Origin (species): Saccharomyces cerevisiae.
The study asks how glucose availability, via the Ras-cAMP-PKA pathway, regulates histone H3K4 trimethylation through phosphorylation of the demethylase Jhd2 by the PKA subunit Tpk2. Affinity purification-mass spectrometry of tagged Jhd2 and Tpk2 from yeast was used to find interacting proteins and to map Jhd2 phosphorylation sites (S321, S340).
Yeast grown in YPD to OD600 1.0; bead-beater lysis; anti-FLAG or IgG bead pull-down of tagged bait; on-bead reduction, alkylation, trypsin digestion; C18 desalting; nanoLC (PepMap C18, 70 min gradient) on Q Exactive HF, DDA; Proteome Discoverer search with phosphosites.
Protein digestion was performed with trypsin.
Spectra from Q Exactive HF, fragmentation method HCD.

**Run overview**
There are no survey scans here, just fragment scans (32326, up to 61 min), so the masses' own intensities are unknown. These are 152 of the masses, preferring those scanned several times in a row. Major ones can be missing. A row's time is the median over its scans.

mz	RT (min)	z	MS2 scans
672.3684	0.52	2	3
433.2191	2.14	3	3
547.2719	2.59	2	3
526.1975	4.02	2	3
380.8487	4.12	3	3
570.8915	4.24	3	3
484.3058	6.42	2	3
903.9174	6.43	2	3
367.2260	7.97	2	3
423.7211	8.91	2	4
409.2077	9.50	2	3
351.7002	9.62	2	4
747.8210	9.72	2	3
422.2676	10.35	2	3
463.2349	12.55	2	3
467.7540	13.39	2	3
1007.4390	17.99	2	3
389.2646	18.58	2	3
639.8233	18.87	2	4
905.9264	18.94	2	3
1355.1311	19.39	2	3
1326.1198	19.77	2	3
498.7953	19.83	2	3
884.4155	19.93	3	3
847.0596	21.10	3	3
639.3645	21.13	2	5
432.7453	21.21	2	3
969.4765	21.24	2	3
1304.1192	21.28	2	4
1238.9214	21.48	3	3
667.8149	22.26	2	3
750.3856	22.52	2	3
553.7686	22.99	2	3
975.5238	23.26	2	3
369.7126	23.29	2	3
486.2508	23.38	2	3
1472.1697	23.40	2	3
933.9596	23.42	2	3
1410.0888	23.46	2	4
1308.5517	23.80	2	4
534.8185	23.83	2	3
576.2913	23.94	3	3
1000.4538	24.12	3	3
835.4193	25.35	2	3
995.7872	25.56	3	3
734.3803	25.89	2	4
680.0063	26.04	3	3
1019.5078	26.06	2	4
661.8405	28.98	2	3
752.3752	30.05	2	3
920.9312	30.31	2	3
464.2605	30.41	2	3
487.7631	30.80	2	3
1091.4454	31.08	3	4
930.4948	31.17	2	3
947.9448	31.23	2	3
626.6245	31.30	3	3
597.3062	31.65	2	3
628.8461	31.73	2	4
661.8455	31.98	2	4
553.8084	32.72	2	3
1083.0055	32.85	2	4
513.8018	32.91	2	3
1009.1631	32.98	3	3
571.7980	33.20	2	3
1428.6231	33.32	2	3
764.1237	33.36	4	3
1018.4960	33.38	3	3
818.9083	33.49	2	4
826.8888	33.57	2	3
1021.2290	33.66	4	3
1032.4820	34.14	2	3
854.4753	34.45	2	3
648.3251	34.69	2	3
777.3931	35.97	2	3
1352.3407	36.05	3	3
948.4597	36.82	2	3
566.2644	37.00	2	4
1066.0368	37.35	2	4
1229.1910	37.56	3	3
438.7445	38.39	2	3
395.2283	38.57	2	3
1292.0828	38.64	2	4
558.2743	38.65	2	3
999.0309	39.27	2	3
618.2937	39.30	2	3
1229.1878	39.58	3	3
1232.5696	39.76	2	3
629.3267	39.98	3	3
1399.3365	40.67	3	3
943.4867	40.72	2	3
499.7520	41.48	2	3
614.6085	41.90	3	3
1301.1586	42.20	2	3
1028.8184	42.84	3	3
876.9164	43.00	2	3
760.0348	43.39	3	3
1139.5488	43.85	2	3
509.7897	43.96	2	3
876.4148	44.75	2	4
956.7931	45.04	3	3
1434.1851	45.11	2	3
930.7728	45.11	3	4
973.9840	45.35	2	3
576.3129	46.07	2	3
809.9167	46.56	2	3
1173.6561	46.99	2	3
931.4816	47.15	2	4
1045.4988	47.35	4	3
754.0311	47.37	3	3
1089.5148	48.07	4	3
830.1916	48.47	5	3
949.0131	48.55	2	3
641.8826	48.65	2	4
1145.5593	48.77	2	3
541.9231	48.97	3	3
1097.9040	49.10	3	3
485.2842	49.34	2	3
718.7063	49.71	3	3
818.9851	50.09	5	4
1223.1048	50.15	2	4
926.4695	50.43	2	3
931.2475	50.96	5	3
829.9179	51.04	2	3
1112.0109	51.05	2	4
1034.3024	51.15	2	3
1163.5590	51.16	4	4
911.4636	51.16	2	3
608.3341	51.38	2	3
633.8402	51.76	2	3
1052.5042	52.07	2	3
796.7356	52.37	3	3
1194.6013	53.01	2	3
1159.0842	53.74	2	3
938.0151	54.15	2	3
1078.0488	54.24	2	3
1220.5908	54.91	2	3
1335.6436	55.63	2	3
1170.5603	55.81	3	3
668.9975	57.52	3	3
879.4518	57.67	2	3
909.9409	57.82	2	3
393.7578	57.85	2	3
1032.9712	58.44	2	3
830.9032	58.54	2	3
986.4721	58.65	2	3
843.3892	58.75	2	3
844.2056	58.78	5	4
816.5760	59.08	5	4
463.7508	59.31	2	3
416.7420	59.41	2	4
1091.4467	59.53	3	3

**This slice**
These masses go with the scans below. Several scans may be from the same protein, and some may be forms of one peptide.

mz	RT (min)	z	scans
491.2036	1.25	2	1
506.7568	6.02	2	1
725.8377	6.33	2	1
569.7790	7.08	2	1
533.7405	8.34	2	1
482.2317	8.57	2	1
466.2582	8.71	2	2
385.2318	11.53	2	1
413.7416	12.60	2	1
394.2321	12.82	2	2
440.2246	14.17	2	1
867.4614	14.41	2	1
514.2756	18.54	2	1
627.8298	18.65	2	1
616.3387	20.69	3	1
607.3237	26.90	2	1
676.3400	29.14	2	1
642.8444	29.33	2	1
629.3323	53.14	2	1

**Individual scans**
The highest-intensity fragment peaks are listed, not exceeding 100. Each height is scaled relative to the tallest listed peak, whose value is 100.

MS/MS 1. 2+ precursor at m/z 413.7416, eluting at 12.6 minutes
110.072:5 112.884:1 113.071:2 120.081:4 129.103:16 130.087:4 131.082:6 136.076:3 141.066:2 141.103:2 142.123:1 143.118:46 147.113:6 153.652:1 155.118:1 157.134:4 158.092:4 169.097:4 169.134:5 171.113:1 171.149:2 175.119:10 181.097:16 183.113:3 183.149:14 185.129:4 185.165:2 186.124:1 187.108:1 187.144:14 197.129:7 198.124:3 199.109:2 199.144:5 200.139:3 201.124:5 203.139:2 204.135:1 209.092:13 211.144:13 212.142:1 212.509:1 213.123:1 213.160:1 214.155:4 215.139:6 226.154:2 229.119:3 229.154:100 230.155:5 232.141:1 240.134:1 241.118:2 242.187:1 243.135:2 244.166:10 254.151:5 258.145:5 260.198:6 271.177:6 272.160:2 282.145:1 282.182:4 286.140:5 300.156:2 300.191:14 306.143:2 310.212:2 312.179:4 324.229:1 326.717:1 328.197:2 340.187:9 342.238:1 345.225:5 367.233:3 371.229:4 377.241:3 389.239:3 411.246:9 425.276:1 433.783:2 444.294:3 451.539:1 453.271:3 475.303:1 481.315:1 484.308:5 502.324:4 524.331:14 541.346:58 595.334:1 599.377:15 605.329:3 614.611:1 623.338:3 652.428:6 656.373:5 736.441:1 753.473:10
Possible peptides:
- (cam)-LDPVIGR - 0.85
Assignments:
  143.12 a1
  158.09 y1-NH3
  171.11 b1
  175.12 y1
  232.14 y2
  258.15 a2
  271.18 y5++
  286.14 b2
  310.21 internal PVI
  328.20 y3-NH3
  345.23 y3
  367.23 internal PVIG
  444.29 y4
  541.35 y5
  656.37 y6

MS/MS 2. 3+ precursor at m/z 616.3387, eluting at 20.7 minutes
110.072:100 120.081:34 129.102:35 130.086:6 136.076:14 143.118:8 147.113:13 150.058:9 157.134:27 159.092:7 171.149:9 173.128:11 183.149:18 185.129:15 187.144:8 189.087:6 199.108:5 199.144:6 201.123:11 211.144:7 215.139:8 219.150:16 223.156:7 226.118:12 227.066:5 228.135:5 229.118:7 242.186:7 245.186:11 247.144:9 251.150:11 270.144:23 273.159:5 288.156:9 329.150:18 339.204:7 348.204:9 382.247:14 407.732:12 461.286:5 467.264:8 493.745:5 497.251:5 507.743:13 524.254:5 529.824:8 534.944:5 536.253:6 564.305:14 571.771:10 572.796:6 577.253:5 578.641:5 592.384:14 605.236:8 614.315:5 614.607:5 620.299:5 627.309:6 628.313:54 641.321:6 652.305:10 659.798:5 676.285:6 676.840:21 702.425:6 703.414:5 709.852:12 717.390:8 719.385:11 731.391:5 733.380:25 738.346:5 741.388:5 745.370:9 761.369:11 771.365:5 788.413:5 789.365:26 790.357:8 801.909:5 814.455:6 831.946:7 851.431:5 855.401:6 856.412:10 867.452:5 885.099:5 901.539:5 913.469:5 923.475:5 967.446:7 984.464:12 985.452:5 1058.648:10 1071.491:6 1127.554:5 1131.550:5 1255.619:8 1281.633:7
Possible peptides:
- LASDHQHPQLQPIHIL - 0.90
Assignments:
  110.07 immonium H
  157.13 a2
  185.13 b2
  245.19 y2
  339.20 internal PQL
  348.20 internal PIH
  382.25 y3
  461.29 internal PIHI
  467.26 internal PQLQ
  507.74 b9++
  524.25 b5
  529.82 y9++
  578.64 y15+++
  592.38 y5
  628.31 b11++
  652.31 b6
  676.84 b12++
  703.41 y6-NH3
  733.38 b13++
  761.37 a7
  771.37 b7-H2O
  788.41 y13++
  789.37 b7
  801.91 b14++
  831.95 y14++
  867.45 y15++
  1058.65 y9
  1127.55 b10
  1255.62 b11

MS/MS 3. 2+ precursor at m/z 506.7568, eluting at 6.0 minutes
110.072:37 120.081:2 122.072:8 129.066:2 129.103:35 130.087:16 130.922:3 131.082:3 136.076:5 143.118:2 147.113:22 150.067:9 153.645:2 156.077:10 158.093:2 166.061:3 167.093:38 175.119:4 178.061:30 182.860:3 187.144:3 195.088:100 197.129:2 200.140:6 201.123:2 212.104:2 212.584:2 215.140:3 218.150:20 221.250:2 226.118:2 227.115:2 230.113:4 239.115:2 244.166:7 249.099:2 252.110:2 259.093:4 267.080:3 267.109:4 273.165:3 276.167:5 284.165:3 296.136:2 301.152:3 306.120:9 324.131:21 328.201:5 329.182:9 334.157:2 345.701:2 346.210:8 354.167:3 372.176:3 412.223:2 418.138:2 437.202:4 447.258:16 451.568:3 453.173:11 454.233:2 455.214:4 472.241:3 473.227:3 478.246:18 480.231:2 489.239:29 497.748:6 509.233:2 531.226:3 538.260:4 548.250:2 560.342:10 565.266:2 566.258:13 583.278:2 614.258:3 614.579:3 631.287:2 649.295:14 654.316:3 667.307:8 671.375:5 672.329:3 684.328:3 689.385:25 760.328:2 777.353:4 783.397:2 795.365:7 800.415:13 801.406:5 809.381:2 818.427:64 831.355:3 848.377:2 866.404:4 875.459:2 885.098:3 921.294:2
Possible peptides:
- GHEELTQAK - 0.99
Assignments:
  110.07 immonium H
  129.10 y1-H2O
  130.09 y1-NH3
  147.11 y1
  167.09 a2
  187.14 internal LT-CO
  195.09 b2
  197.13 internal LT-H2O
  200.14 y2-H2O
  201.12 y2-NH3
  212.10 internal TQ-H2O
  215.14 internal LT
  218.15 y2
  230.11 internal TQ
  239.12 internal HE-CO
  249.10 internal HE-H2O
  259.09 internal EE
  267.11 internal HE
  296.14 a3
  301.15 internal TQA
  306.12 b3-H2O
  324.13 b3
  328.20 y3-H2O
  329.18 y3-NH3
  334.16 b6++
  346.21 y3
  354.17 internal EEL-H2O
  372.18 internal EEL
  447.26 y4
  453.17 b4
  472.24 internal ELTQ
  473.23 internal EELT
  478.25 y8++
  497.75 prec-H2O++
  509.23 internal HEEL
  538.26 a5
  548.25 b5-H2O
  560.34 y5
  566.26 b5
  649.30 b6-H2O
  667.31 b6
  671.38 y6-H2O
  689.39 y6
  777.35 b7-H2O
  795.37 b7
  800.42 y7-H2O
  801.41 y7-NH3
  818.43 y7
  866.40 b8

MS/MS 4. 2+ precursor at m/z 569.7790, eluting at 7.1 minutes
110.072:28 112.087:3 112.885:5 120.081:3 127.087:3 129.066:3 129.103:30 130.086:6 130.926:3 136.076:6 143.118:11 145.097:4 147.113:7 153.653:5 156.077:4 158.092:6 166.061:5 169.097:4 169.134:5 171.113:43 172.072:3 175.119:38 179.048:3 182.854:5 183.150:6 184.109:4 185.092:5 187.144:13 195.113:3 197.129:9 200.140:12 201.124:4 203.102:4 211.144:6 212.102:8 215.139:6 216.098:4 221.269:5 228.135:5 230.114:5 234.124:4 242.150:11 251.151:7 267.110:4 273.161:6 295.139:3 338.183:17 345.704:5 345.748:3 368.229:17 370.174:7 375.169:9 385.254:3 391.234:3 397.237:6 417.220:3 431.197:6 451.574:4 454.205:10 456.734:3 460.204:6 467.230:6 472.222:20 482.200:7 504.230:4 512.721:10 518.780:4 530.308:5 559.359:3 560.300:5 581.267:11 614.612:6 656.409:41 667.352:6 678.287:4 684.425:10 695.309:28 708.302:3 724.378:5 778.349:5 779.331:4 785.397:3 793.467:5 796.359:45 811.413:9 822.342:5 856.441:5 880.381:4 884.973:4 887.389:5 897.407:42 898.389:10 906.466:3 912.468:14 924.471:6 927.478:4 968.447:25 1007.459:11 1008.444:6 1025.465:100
Possible peptides:
- IGATTNNEYR - 0.99
Assignments:
  112.09 immonium R-NH3
  129.07 internal GA
  136.08 immonium Y
  143.12 a2
  158.09 y1-NH3
  171.11 b2
  175.12 y1
  185.09 internal TT-H2O
  203.10 internal TT
  212.10 internal GAT-H2O
  216.10 internal TN
  230.11 internal GAT
  242.15 b3
  338.18 y2
  504.23 y9-H2O++
  581.27 y4
  678.29 y5-NH3
  695.31 y5
  778.35 y6-H2O
  779.33 y6-NH3
  796.36 y6
  880.38 y7-NH3
  897.41 y7
  968.45 y8
  1007.46 y9-H2O
  1008.44 y9-NH3
  1025.47 y9

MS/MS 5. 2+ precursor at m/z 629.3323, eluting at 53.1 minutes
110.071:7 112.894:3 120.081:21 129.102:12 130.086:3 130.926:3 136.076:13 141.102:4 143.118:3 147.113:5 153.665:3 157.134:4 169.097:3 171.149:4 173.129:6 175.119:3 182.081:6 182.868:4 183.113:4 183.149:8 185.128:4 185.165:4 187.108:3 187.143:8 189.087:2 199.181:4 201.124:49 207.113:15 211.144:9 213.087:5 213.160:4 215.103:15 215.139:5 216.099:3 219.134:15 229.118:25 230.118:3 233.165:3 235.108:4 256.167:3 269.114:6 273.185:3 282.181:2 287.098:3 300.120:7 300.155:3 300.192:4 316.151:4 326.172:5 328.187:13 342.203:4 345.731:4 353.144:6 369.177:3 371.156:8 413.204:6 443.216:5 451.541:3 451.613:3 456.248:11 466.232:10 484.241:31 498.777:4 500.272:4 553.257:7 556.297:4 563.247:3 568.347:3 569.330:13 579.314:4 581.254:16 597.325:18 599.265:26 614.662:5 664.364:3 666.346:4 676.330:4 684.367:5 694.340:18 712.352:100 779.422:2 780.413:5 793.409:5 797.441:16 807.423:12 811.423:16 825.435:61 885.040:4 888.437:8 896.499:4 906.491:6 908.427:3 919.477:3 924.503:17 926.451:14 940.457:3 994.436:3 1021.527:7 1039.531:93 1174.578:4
Possible peptides:
- LPDSALDLVDIS - 0.98
Assignments:
  157.13 internal AL-CO
  183.15 a2
  185.13 internal AL
  185.17 internal LV-CO
  187.11 internal VD-CO
  201.12 y2-H2O
  211.14 b2
  213.09 internal PD
  213.16 internal LV
  215.10 internal VD
  219.13 y2
  229.12 internal LD
  300.12 internal PDS
  300.16 internal ALD
  316.15 y3-H2O
  326.17 b3
  328.19 internal DLV
  342.20 internal LDL
  371.16 internal PDSA
  413.20 b4
  443.22 internal DLVD
  456.25 a5
  466.23 b5-H2O
  484.24 b5
  569.33 a6
  579.31 b6-H2O
  597.33 b6
  599.27 internal PDSALD
  694.34 b7-H2O
  712.35 b7
  797.44 a8
  807.42 b8-H2O
  825.44 b8
  906.49 b9-H2O
  924.50 b9
  1021.53 b10-H2O
  1039.53 b10

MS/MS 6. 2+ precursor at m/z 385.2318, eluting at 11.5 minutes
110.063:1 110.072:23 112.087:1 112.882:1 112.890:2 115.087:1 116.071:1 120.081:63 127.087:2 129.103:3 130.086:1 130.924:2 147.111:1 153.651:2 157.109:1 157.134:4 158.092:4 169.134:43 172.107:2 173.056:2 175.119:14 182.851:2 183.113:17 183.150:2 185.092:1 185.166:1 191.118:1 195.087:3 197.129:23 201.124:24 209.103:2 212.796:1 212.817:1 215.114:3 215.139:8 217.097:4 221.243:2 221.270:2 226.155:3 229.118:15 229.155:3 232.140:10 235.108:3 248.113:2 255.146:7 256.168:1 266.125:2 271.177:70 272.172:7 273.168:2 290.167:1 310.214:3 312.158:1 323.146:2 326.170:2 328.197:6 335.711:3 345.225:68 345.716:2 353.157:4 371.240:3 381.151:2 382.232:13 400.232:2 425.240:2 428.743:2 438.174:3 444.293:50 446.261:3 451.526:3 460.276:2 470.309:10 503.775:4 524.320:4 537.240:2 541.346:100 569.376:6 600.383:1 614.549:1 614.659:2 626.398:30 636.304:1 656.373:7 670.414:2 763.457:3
Relative to scan 1, the neutral mass is about 57.02 Da lighter. Shared peaks include that scan's y1, y2, y3, y4, y5, y5++ and y6. Shifted by that mass: scan 1's b2 to 229.12.
Possible peptides:
- LDPVIGR - 0.99
Assignments:
  112.09 immonium R-NH3
  157.11 y1-H2O
  158.09 y1-NH3
  169.13 internal PV-CO
  175.12 y1
  197.13 internal PV
  201.12 a2
  215.11 y2-NH3
  229.12 b2
  232.14 y2
  271.18 y5++
  310.21 internal PVI
  312.16 internal DPV
  326.17 b3
  328.20 y3-NH3
  345.23 y3
  425.24 b4
  444.29 y4
  524.32 y5-NH3
  541.35 y5
  656.37 y6

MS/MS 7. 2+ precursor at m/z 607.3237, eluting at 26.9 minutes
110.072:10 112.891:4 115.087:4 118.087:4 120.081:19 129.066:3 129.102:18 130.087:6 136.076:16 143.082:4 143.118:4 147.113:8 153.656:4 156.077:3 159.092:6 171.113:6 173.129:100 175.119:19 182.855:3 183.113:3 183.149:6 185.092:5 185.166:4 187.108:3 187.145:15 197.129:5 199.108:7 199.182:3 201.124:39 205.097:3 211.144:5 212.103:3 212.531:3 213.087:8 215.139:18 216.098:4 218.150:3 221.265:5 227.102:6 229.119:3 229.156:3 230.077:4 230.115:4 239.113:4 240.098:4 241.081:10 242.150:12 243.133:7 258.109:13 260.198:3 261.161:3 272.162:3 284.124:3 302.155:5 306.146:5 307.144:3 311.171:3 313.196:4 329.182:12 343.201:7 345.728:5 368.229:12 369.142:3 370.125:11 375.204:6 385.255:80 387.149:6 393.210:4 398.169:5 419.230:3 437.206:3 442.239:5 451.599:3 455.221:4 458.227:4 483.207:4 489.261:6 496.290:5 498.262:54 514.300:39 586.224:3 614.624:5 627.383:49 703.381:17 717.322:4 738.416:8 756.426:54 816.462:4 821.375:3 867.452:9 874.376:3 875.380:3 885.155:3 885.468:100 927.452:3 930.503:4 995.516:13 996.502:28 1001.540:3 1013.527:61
Possible peptides:
- SLQEELEPLR - 0.99
Assignments:
  173.13 a2
  175.12 y1
  183.11 b2-H2O
  183.15 internal PL-CO
  199.11 internal EP-CO
  201.12 b2
  211.14 internal PL
  215.14 internal EL-CO
  227.10 internal EP
  230.12 internal QE-CO
  240.10 internal QE-H2O
  242.15 internal LQ
  243.13 internal EL
  258.11 internal QE
  311.17 b3-H2O
  329.18 b3
  368.23 y3-NH3
  369.14 internal QEE-H2O
  385.26 y3
  387.15 internal QEE
  458.23 b4
  496.29 y4-H2O
  498.26 y8-H2O++
  514.30 y4
  627.38 y5
  738.42 y6-H2O
  756.43 y6
  867.45 y7-H2O
  885.47 y7
  995.52 y8-H2O
  996.50 y8-NH3
  1013.53 y8

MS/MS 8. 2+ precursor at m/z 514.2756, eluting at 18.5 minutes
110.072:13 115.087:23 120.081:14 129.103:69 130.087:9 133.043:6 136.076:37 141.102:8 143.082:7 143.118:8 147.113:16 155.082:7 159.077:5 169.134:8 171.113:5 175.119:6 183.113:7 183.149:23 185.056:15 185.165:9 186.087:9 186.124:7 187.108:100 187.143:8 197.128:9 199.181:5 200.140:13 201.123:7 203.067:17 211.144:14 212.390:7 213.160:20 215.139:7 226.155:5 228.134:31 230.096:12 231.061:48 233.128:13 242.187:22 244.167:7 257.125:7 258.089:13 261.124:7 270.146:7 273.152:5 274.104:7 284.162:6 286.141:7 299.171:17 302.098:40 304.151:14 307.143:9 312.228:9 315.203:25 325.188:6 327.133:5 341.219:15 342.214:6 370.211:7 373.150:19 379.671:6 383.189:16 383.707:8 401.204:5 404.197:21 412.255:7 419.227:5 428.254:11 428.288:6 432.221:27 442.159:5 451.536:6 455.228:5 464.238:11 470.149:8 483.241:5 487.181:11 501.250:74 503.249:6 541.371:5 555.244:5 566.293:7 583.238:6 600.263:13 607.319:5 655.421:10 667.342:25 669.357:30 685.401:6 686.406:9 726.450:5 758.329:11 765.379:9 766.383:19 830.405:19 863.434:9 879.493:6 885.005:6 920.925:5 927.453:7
Possible peptides:
- DDAANILKPA - 0.99
Assignments:
  187.11 y2
  203.07 a2
  231.06 b2
  257.13 internal AAN
  274.10 a3
  299.17 internal ANI
  302.10 b3
  315.20 y3
  341.22 internal NIL
  370.21 internal AANI
  412.26 internal ANIL
  428.29 y4
  470.15 b5-NH3
  487.18 b5
  541.37 y5
  583.24 b6-NH3
  600.26 b6
  655.42 y6
  726.45 y7

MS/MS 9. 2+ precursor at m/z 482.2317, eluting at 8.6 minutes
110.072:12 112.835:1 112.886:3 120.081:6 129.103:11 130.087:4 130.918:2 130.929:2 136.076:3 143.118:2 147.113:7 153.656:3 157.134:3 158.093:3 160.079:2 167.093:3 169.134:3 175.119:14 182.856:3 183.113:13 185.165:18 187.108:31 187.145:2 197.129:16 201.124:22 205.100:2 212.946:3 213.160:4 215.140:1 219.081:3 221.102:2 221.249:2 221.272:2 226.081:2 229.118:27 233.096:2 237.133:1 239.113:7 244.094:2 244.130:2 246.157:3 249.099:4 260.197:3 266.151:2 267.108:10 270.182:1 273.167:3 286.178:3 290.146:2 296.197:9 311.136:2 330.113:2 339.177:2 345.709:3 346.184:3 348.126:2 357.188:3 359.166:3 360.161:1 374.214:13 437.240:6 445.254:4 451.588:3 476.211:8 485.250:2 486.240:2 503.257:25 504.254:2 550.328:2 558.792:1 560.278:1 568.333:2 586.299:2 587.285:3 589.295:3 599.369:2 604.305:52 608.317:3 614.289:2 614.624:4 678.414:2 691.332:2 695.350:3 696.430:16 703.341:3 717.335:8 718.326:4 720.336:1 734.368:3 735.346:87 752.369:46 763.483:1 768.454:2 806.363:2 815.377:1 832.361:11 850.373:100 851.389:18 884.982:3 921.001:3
Possible peptides:
- IDMTEQAR - 0.99
Assignments:
  158.09 y1-NH3
  175.12 y1
  201.12 a2
  205.10 internal MT-CO
  229.12 b2
  233.10 internal MT
  246.16 y2
  357.19 y3-NH3
  360.16 b3
  374.21 y3
  485.25 y4-H2O
  503.26 y4
  586.30 y5-H2O
  604.31 y5
  717.34 y6-H2O
  718.33 y6-NH3
  735.35 y6
  832.36 y7-H2O
  850.37 y7

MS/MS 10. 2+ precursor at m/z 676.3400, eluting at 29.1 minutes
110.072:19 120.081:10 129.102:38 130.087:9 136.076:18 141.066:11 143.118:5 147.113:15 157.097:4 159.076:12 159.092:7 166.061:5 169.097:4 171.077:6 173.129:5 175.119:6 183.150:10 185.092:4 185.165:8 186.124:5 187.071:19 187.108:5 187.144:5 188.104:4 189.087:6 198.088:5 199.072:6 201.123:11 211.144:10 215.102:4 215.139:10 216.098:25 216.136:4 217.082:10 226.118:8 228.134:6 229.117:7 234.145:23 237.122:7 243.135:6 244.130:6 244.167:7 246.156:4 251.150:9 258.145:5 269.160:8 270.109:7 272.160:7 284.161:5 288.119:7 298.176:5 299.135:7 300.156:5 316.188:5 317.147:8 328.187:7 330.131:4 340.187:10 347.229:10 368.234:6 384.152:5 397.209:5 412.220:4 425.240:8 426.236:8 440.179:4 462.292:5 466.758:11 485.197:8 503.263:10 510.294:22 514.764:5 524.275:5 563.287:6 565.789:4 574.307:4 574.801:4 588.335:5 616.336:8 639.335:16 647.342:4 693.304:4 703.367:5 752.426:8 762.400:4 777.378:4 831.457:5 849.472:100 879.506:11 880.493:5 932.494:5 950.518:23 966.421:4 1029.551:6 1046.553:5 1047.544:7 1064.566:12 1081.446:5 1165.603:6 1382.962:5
Possible peptides:
- ADTNTPLEYLSK - 0.99
Assignments:
  129.10 y1-H2O
  130.09 y1-NH3
  136.08 immonium Y
  147.11 y1
  159.08 a2
  173.13 internal LS-CO
  183.15 internal PL-CO
  187.07 b2
  188.10 internal TN-CO
  189.09 internal DT-CO
  198.09 internal TN-H2O
  199.07 internal DT-H2O
  201.12 internal LS
  211.14 internal PL
  215.14 internal LE-CO
  216.10 internal TN
  216.14 y2-H2O
  217.08 internal DT
  234.15 y2
  243.14 internal LE
  270.11 b3-H2O
  288.12 b3
  299.14 internal TNT-H2O
  317.15 internal TNT
  340.19 internal PLE
  347.23 y3
  384.15 b4-H2O
  425.24 y7++
  426.24 internal NTPL
  466.76 y8-H2O++
  485.20 b5-H2O
  510.29 y4
  524.28 y9-NH3++
  574.31 y10-H2O++
  574.80 y10-NH3++
  616.34 internal PLEYL
  639.34 y5
  703.37 internal PLEYLS
  752.43 y6
  831.46 y7-H2O
  849.47 y7
  950.52 y8
  1046.55 y9-H2O
  1047.54 y9-NH3
  1064.57 y9
  1165.60 y10

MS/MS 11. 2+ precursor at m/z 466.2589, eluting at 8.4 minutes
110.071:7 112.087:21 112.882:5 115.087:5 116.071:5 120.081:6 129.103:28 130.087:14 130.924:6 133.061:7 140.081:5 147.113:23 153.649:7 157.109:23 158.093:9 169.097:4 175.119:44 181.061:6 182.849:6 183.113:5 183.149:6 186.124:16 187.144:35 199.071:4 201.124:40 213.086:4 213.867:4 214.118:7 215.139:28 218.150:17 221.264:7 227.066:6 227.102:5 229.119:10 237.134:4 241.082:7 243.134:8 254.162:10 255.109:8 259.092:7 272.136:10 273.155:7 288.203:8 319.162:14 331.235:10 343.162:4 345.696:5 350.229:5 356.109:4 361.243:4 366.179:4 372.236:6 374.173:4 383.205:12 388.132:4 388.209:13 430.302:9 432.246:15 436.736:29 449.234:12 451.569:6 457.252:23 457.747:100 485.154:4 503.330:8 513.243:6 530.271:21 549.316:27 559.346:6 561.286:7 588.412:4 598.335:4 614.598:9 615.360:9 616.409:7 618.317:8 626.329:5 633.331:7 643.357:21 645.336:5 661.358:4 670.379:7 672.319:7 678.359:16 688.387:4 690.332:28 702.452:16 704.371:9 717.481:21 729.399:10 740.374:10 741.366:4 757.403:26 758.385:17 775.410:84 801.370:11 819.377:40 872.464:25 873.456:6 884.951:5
Possible peptides:
- RPEFLNR - 0.99
Assignments:
  112.09 immonium R-NH3
  120.08 immonium F
  157.11 y1-H2O
  158.09 y1-NH3
  175.12 y1
  237.13 b2-NH3
  254.16 b2
  272.14 y2-NH3
  366.18 b3-NH3
  374.17 internal PEF
  383.21 b3
  388.21 y6++
  457.25 prec-H2O++
  457.75 prec-NH3++
  513.24 b4-NH3
  530.27 b4
  549.32 y4
  615.36 a5
  626.33 b5-NH3
  643.36 b5
  678.36 y5
  740.37 b6-NH3
  757.40 b6
  758.39 y6-NH3
  775.41 y6

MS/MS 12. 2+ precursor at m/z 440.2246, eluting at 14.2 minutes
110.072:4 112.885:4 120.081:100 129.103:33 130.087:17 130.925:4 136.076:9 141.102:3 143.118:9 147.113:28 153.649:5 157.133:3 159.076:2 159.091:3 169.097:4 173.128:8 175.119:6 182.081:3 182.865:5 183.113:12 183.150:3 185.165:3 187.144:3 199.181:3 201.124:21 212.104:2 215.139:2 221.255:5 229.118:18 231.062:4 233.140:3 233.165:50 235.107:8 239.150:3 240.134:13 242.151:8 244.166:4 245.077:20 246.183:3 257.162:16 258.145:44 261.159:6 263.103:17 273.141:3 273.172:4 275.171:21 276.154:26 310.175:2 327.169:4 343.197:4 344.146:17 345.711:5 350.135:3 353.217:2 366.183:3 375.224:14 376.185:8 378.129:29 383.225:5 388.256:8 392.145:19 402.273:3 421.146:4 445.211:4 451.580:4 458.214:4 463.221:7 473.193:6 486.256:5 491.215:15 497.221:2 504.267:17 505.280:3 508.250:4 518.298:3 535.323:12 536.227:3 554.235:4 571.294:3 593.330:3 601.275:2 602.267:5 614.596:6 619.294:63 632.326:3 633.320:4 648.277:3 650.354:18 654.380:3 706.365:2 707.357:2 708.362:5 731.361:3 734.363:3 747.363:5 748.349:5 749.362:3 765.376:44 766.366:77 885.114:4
Possible peptides:
- LFDEVEK - 0.99
Assignments:
  120.08 immonium F
  129.10 y1-H2O
  130.09 y1-NH3
  147.11 y1
  201.12 internal EV-CO
  229.12 internal EV
  233.17 a2
  235.11 internal FD-CO
  245.08 internal DE
  258.15 y2-H2O
  261.16 b2
  263.10 internal FD
  276.15 y2
  344.15 internal DEV
  375.22 y3
  376.19 b3
  392.15 internal FDE
  486.26 y4-H2O
  491.22 internal FDEV
  504.27 y4
  601.28 y5-H2O
  602.27 y5-NH3
  619.29 y5
  748.35 y6-H2O
  766.37 y6

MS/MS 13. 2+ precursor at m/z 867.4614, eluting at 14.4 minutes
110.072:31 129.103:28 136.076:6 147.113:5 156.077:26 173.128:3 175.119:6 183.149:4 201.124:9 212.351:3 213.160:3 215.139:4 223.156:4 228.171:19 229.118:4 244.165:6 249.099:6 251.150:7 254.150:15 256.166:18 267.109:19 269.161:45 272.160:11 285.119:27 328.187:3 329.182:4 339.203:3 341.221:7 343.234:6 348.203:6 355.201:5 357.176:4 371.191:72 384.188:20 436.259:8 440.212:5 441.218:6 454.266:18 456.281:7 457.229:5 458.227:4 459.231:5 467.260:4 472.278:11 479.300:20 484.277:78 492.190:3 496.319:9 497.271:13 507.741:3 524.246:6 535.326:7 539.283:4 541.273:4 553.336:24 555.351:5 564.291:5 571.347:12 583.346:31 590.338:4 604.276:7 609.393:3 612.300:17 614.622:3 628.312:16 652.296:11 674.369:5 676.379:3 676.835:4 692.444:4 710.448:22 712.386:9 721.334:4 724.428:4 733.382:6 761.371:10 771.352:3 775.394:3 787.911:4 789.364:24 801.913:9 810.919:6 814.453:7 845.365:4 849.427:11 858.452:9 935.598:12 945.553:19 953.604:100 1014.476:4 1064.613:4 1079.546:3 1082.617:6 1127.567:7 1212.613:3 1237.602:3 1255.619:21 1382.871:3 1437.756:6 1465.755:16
Compared with scan 2, this peptide measures about 113.09 Da lighter. Shared peaks include that scan's b7, b9++, b10, b11, b11++, b12++, b13++ and b14++. Moved by the same mass, divided by the ion's charge: that scan's y3 to 269.16 (y2 here), y5 to 479.30 (y4 here), y9 to 945.55 (y8 here), y14++ to 775.39 (y13++ here), y15++ to 810.92 (y14++ here).
Possible peptides:
- LASDHQHPQLQPIHI - 0.99
Assignments:
  110.07 immonium H
  244.17 a3
  251.15 y2-H2O
  254.15 b3-H2O
  269.16 y2
  272.16 b3
  339.20 internal PQL
  348.20 internal PIH
  467.26 internal PQLQ
  479.30 y4
  507.74 b9++
  524.25 b5
  564.29 b10++
  590.34 y5-NH3
  628.31 b11++
  652.30 b6
  674.37 y11++
  676.84 b12++
  733.38 b13++
  761.37 a7
  771.35 b7-H2O
  775.39 y13++
  789.36 b7
  801.91 b14++
  810.92 y14++
  858.45 prec-H2O++
  945.55 y8
  1014.48 b9
  1082.62 y9
  1127.57 b10
  1237.60 b11-H2O
  1255.62 b11
  1437.76 a13
  1465.76 b13

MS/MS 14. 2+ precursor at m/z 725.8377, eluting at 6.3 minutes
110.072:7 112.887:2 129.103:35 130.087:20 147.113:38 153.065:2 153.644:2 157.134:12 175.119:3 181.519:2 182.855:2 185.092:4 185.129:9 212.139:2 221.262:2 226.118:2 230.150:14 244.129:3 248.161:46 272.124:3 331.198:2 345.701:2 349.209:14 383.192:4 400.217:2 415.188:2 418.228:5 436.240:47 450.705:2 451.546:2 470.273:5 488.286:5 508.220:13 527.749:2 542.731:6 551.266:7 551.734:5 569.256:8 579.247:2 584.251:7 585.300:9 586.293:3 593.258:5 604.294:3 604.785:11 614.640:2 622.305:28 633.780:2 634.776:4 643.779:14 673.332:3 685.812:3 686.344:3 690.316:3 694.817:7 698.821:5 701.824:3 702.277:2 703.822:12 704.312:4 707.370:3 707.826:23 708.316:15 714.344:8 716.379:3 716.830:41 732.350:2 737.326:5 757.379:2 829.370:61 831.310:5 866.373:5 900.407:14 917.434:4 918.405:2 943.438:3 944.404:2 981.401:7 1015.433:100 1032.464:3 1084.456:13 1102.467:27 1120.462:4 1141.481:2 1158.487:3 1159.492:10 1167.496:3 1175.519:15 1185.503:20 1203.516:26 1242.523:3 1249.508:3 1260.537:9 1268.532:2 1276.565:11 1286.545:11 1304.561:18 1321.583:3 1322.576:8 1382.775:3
Possible peptides:
- ALERDEDADSTTK - 0.99
Assignments:
  129.10 y1-H2O
  130.09 y1-NH3
  147.11 y1
  157.13 a2
  185.13 b2
  230.15 y2-H2O
  248.16 y2
  331.20 y3-H2O
  349.21 y3
  415.19 b7++
  418.23 y4-H2O
  436.24 y4
  450.71 b8++
  470.27 b4
  508.22 b9++
  542.73 b10-H2O++
  551.27 y5
  551.73 b10++
  569.26 y10++
  585.30 b5
  593.26 b11-H2O++
  604.29 y6-H2O
  622.31 y6
  633.78 y11++
  643.78 b12-H2O++
  686.34 a6
  690.32 y12++
  714.34 b6
  716.83 prec-H2O++
  737.33 y7
  829.37 b7
  866.37 y8
  900.41 b8
  981.40 y9
  1015.43 b9
  1084.46 b10-H2O
  1102.47 b10
  1175.52 a11
  1185.50 b11-H2O
  1203.52 b11
  1249.51 y11-NH3
  1276.57 a12
  1286.55 b12-H2O
  1304.56 b12

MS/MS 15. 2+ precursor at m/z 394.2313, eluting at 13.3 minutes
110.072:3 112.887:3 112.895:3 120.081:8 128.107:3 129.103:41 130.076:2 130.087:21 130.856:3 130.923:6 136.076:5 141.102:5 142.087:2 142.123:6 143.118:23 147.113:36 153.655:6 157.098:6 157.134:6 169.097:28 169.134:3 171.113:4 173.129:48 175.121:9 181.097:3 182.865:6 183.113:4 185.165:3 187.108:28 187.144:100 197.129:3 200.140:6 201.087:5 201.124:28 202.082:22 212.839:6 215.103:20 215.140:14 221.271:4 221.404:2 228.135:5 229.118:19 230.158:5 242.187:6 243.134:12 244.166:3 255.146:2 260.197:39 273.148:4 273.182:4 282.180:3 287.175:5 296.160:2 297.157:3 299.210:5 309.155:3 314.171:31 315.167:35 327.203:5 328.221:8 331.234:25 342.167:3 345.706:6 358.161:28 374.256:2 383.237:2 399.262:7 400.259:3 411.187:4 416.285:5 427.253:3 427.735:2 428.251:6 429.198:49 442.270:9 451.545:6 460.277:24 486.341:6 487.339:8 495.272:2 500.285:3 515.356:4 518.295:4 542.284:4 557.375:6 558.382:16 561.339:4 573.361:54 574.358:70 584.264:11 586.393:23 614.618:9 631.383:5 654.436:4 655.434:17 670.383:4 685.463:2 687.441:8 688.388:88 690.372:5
Possible peptides:
- VDIEAIK - 0.99
Assignments:
  129.10 y1-H2O
  130.09 y1-NH3
  147.11 y1
  187.11 a2
  215.10 b2
  242.19 y2-H2O
  260.20 y2
  296.16 internal IEA-H2O
  314.17 internal IEA
  331.23 y3
  358.16 internal DIE
  427.25 internal IEAI
  429.20 internal DIEA
  442.27 y4-H2O
  460.28 y4
  573.36 y5
  670.38 y6-H2O
  688.39 y6

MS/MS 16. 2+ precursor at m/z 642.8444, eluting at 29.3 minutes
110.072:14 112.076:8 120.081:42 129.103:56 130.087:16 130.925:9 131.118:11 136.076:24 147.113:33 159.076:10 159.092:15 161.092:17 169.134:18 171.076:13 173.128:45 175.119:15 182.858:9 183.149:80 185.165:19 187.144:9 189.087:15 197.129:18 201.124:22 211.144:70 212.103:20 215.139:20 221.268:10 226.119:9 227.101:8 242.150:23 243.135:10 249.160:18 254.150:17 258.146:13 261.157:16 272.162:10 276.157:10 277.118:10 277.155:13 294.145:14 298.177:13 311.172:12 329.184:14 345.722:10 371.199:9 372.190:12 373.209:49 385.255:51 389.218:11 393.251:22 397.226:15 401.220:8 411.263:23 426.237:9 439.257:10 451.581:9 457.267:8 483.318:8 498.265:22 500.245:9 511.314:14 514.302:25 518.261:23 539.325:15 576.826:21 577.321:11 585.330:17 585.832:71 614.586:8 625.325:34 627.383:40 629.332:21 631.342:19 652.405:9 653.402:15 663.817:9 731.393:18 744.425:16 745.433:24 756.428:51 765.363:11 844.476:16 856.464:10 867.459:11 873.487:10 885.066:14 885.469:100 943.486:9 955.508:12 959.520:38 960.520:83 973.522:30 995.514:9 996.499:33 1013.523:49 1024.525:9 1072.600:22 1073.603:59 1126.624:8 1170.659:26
Against scan 7, the neutral mass is about 71.04 Da heavier. Shared peaks include that scan's y1, y3, y4, y5, y6, y7 and y8. Moved by the same mass: that scan's b2 to 272.16 (b3 here).
Possible peptides:
- ASLQEELEPLR - 0.99
Assignments:
  159.08 b2
  175.12 y1
  254.15 b3-H2O
  272.16 b3
  311.17 internal SLQ-H2O
  329.18 internal SLQ
  385.26 y3
  498.27 y8-H2O++
  514.30 y4
  627.38 y5
  756.43 y6
  867.46 y7-H2O
  885.47 y7
  995.51 y8-H2O
  996.50 y8-NH3
  1013.52 y8
  1126.62 y9

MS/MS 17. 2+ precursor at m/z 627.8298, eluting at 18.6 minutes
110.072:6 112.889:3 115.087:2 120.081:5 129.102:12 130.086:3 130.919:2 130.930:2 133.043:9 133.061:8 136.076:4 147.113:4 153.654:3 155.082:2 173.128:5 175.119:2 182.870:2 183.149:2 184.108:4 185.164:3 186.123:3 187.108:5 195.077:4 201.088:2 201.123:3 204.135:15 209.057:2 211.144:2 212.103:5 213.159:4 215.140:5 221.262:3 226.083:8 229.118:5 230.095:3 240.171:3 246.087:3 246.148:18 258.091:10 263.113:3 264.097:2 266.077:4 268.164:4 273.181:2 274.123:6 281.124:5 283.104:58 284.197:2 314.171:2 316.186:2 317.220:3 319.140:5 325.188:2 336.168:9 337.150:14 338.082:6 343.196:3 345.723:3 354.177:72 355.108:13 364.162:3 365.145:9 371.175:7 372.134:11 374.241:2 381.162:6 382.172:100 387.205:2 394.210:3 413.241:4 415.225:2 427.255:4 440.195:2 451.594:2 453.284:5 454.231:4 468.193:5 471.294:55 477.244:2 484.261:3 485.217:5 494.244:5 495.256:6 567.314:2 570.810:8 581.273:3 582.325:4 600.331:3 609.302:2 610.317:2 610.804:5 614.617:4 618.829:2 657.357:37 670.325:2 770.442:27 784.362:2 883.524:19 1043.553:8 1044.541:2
Possible peptides:
- NPC(cam)LIGEPGIGK - 0.99
Assignments:
  129.10 y1-H2O
  130.09 y1-NH3
  133.04 immonium C(cam)
  147.11 y1
  184.11 a2
  186.12 y2-H2O
  187.11 y2-NH3
  195.08 b2-NH3
  204.14 y2
  212.10 b2
  268.16 internal PGI
  284.20 internal LIG
  317.22 y3
  325.19 internal PGIG
  355.11 b3-NH3
  371.18 internal PC(cam)L
  372.13 b3
  374.24 y4
  387.21 internal C(cam)LI
  413.24 internal LIGE
  468.19 b4-NH3
  471.29 y5
  484.26 internal PC(cam)LI
  485.22 b4
  570.81 y11++
  581.27 b5-NH3
  582.33 y6-H2O
  600.33 y6
  618.83 prec-H2O++
  657.36 y7
  670.33 internal PC(cam)LIGE
  770.44 y8
  784.36 b7
  883.52 y9
  1043.55 y10

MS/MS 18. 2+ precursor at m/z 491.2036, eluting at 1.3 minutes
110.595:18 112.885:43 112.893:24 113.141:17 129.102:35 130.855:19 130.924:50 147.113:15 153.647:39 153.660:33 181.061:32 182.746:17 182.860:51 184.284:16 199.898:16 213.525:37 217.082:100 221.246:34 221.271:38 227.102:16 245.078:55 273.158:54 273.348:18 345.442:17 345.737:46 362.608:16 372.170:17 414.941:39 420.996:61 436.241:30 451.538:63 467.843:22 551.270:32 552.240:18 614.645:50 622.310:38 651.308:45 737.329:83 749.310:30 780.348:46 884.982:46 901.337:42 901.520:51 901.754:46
Against scan 14, the neutral mass is about 469.27 Da lighter. Recurring here: scan 14's y1, y4, y5, y6 and y7. Moved by the same mass: that scan's b6 to 245.08 (b2 here).
Possible peptides:
- DEDADSTTK - 0.99
Assignments:
  129.10 y1-H2O
  147.11 y1
  217.08 a2
  245.08 b2
  436.24 y4
  551.27 y5
  622.31 y6
  737.33 y7

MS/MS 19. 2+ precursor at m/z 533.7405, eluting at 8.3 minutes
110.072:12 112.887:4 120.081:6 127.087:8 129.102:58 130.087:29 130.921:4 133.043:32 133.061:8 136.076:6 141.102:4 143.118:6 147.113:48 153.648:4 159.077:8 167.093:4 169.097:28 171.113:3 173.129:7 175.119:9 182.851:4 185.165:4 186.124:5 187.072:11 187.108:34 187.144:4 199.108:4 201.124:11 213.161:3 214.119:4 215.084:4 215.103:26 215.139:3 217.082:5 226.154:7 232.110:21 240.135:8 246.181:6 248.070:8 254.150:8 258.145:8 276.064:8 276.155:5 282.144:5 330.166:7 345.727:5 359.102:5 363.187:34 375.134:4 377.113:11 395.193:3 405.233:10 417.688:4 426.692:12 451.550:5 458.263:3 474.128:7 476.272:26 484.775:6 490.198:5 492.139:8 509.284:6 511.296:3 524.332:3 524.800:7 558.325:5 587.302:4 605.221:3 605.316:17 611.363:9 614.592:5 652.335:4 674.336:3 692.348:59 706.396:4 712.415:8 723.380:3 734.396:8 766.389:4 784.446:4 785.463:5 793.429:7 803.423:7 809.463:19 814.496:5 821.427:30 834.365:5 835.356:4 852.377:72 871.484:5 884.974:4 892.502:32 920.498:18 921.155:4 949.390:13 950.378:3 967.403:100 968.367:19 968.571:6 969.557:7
Possible peptides:
- VDC(cam)SELSEK - 0.99
Assignments:
  129.10 y1-H2O
  130.09 y1-NH3
  133.04 immonium C(cam)
  147.11 y1
  173.13 internal LS-CO
  187.11 a2
  201.12 internal LS
  215.10 b2
  217.08 internal SE
  248.07 internal C(cam)S
  258.15 y2-H2O
  276.06 internal DC(cam)
  276.16 y2
  330.17 internal SEL
  359.10 internal C(cam)SE-H2O
  363.19 y3
  375.13 b3
  377.11 internal C(cam)SE
  417.69 y7-H2O++
  426.69 y7++
  458.26 y4-H2O
  476.27 y4
  490.20 internal C(cam)SEL
  492.14 internal DC(cam)SE
  587.30 y5-H2O
  605.32 y5
  674.34 y6-H2O
  692.35 y6
  834.37 y7-H2O
  835.36 y7-NH3
  852.38 y7
  949.39 y8-H2O
  950.38 y8-NH3
  967.40 y8

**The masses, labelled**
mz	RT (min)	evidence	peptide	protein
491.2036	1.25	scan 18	DEDADSTTK	HSP104
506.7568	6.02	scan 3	GHEELTQAK	HSP104
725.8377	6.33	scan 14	ALERDEDADSTTK	HSP104
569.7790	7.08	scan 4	IGATTNNEYR	HSP104
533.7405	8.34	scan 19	VDC(cam)SELSEK	HSP104
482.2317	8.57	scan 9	IDMTEQAR	HSP104
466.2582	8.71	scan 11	RPEFLNR	HSP104
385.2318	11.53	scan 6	LDPVIGR	HSP104 (or a close relative)
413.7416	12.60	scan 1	(cam)-LDPVIGR	HSP104 (or a close relative)
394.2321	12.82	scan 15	VDIEAIK	HSP104
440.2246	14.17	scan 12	LFDEVEK	HSP104
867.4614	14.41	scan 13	LASDHQHPQLQPIHI	HSP104
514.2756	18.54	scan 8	DDAANILKPA	HSP104
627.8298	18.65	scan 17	NPC(cam)LIGEPGIGK	HSP104
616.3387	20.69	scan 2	LASDHQHPQLQPIHIL	HSP104
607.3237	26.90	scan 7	SLQEELEPLR	HSP104
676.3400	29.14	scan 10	ADTNTPLEYLSK	HSP104
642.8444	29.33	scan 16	ASLQEELEPLR	HSP104
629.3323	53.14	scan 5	LPDSALDLVDIS	HSP104

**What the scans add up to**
- Scans 1, 2, 3, 4, 5, 6, 7, 8, 9, 10, 11, 12, 13, 14, 15, 16, 17, 18 and 19: 18 peptides of Heat shock protein 104 (HSP104, P31539). These scans cover residues 21-36, 135-141, 158-169, 172-179, 183-189, 207-218, 295-304, 313-322, 388-399, 430-442, 453-463, 472-480, 641-649, 684-690 and 759-765 of its 908 residues. 1 of the peptides could also come from a close relative.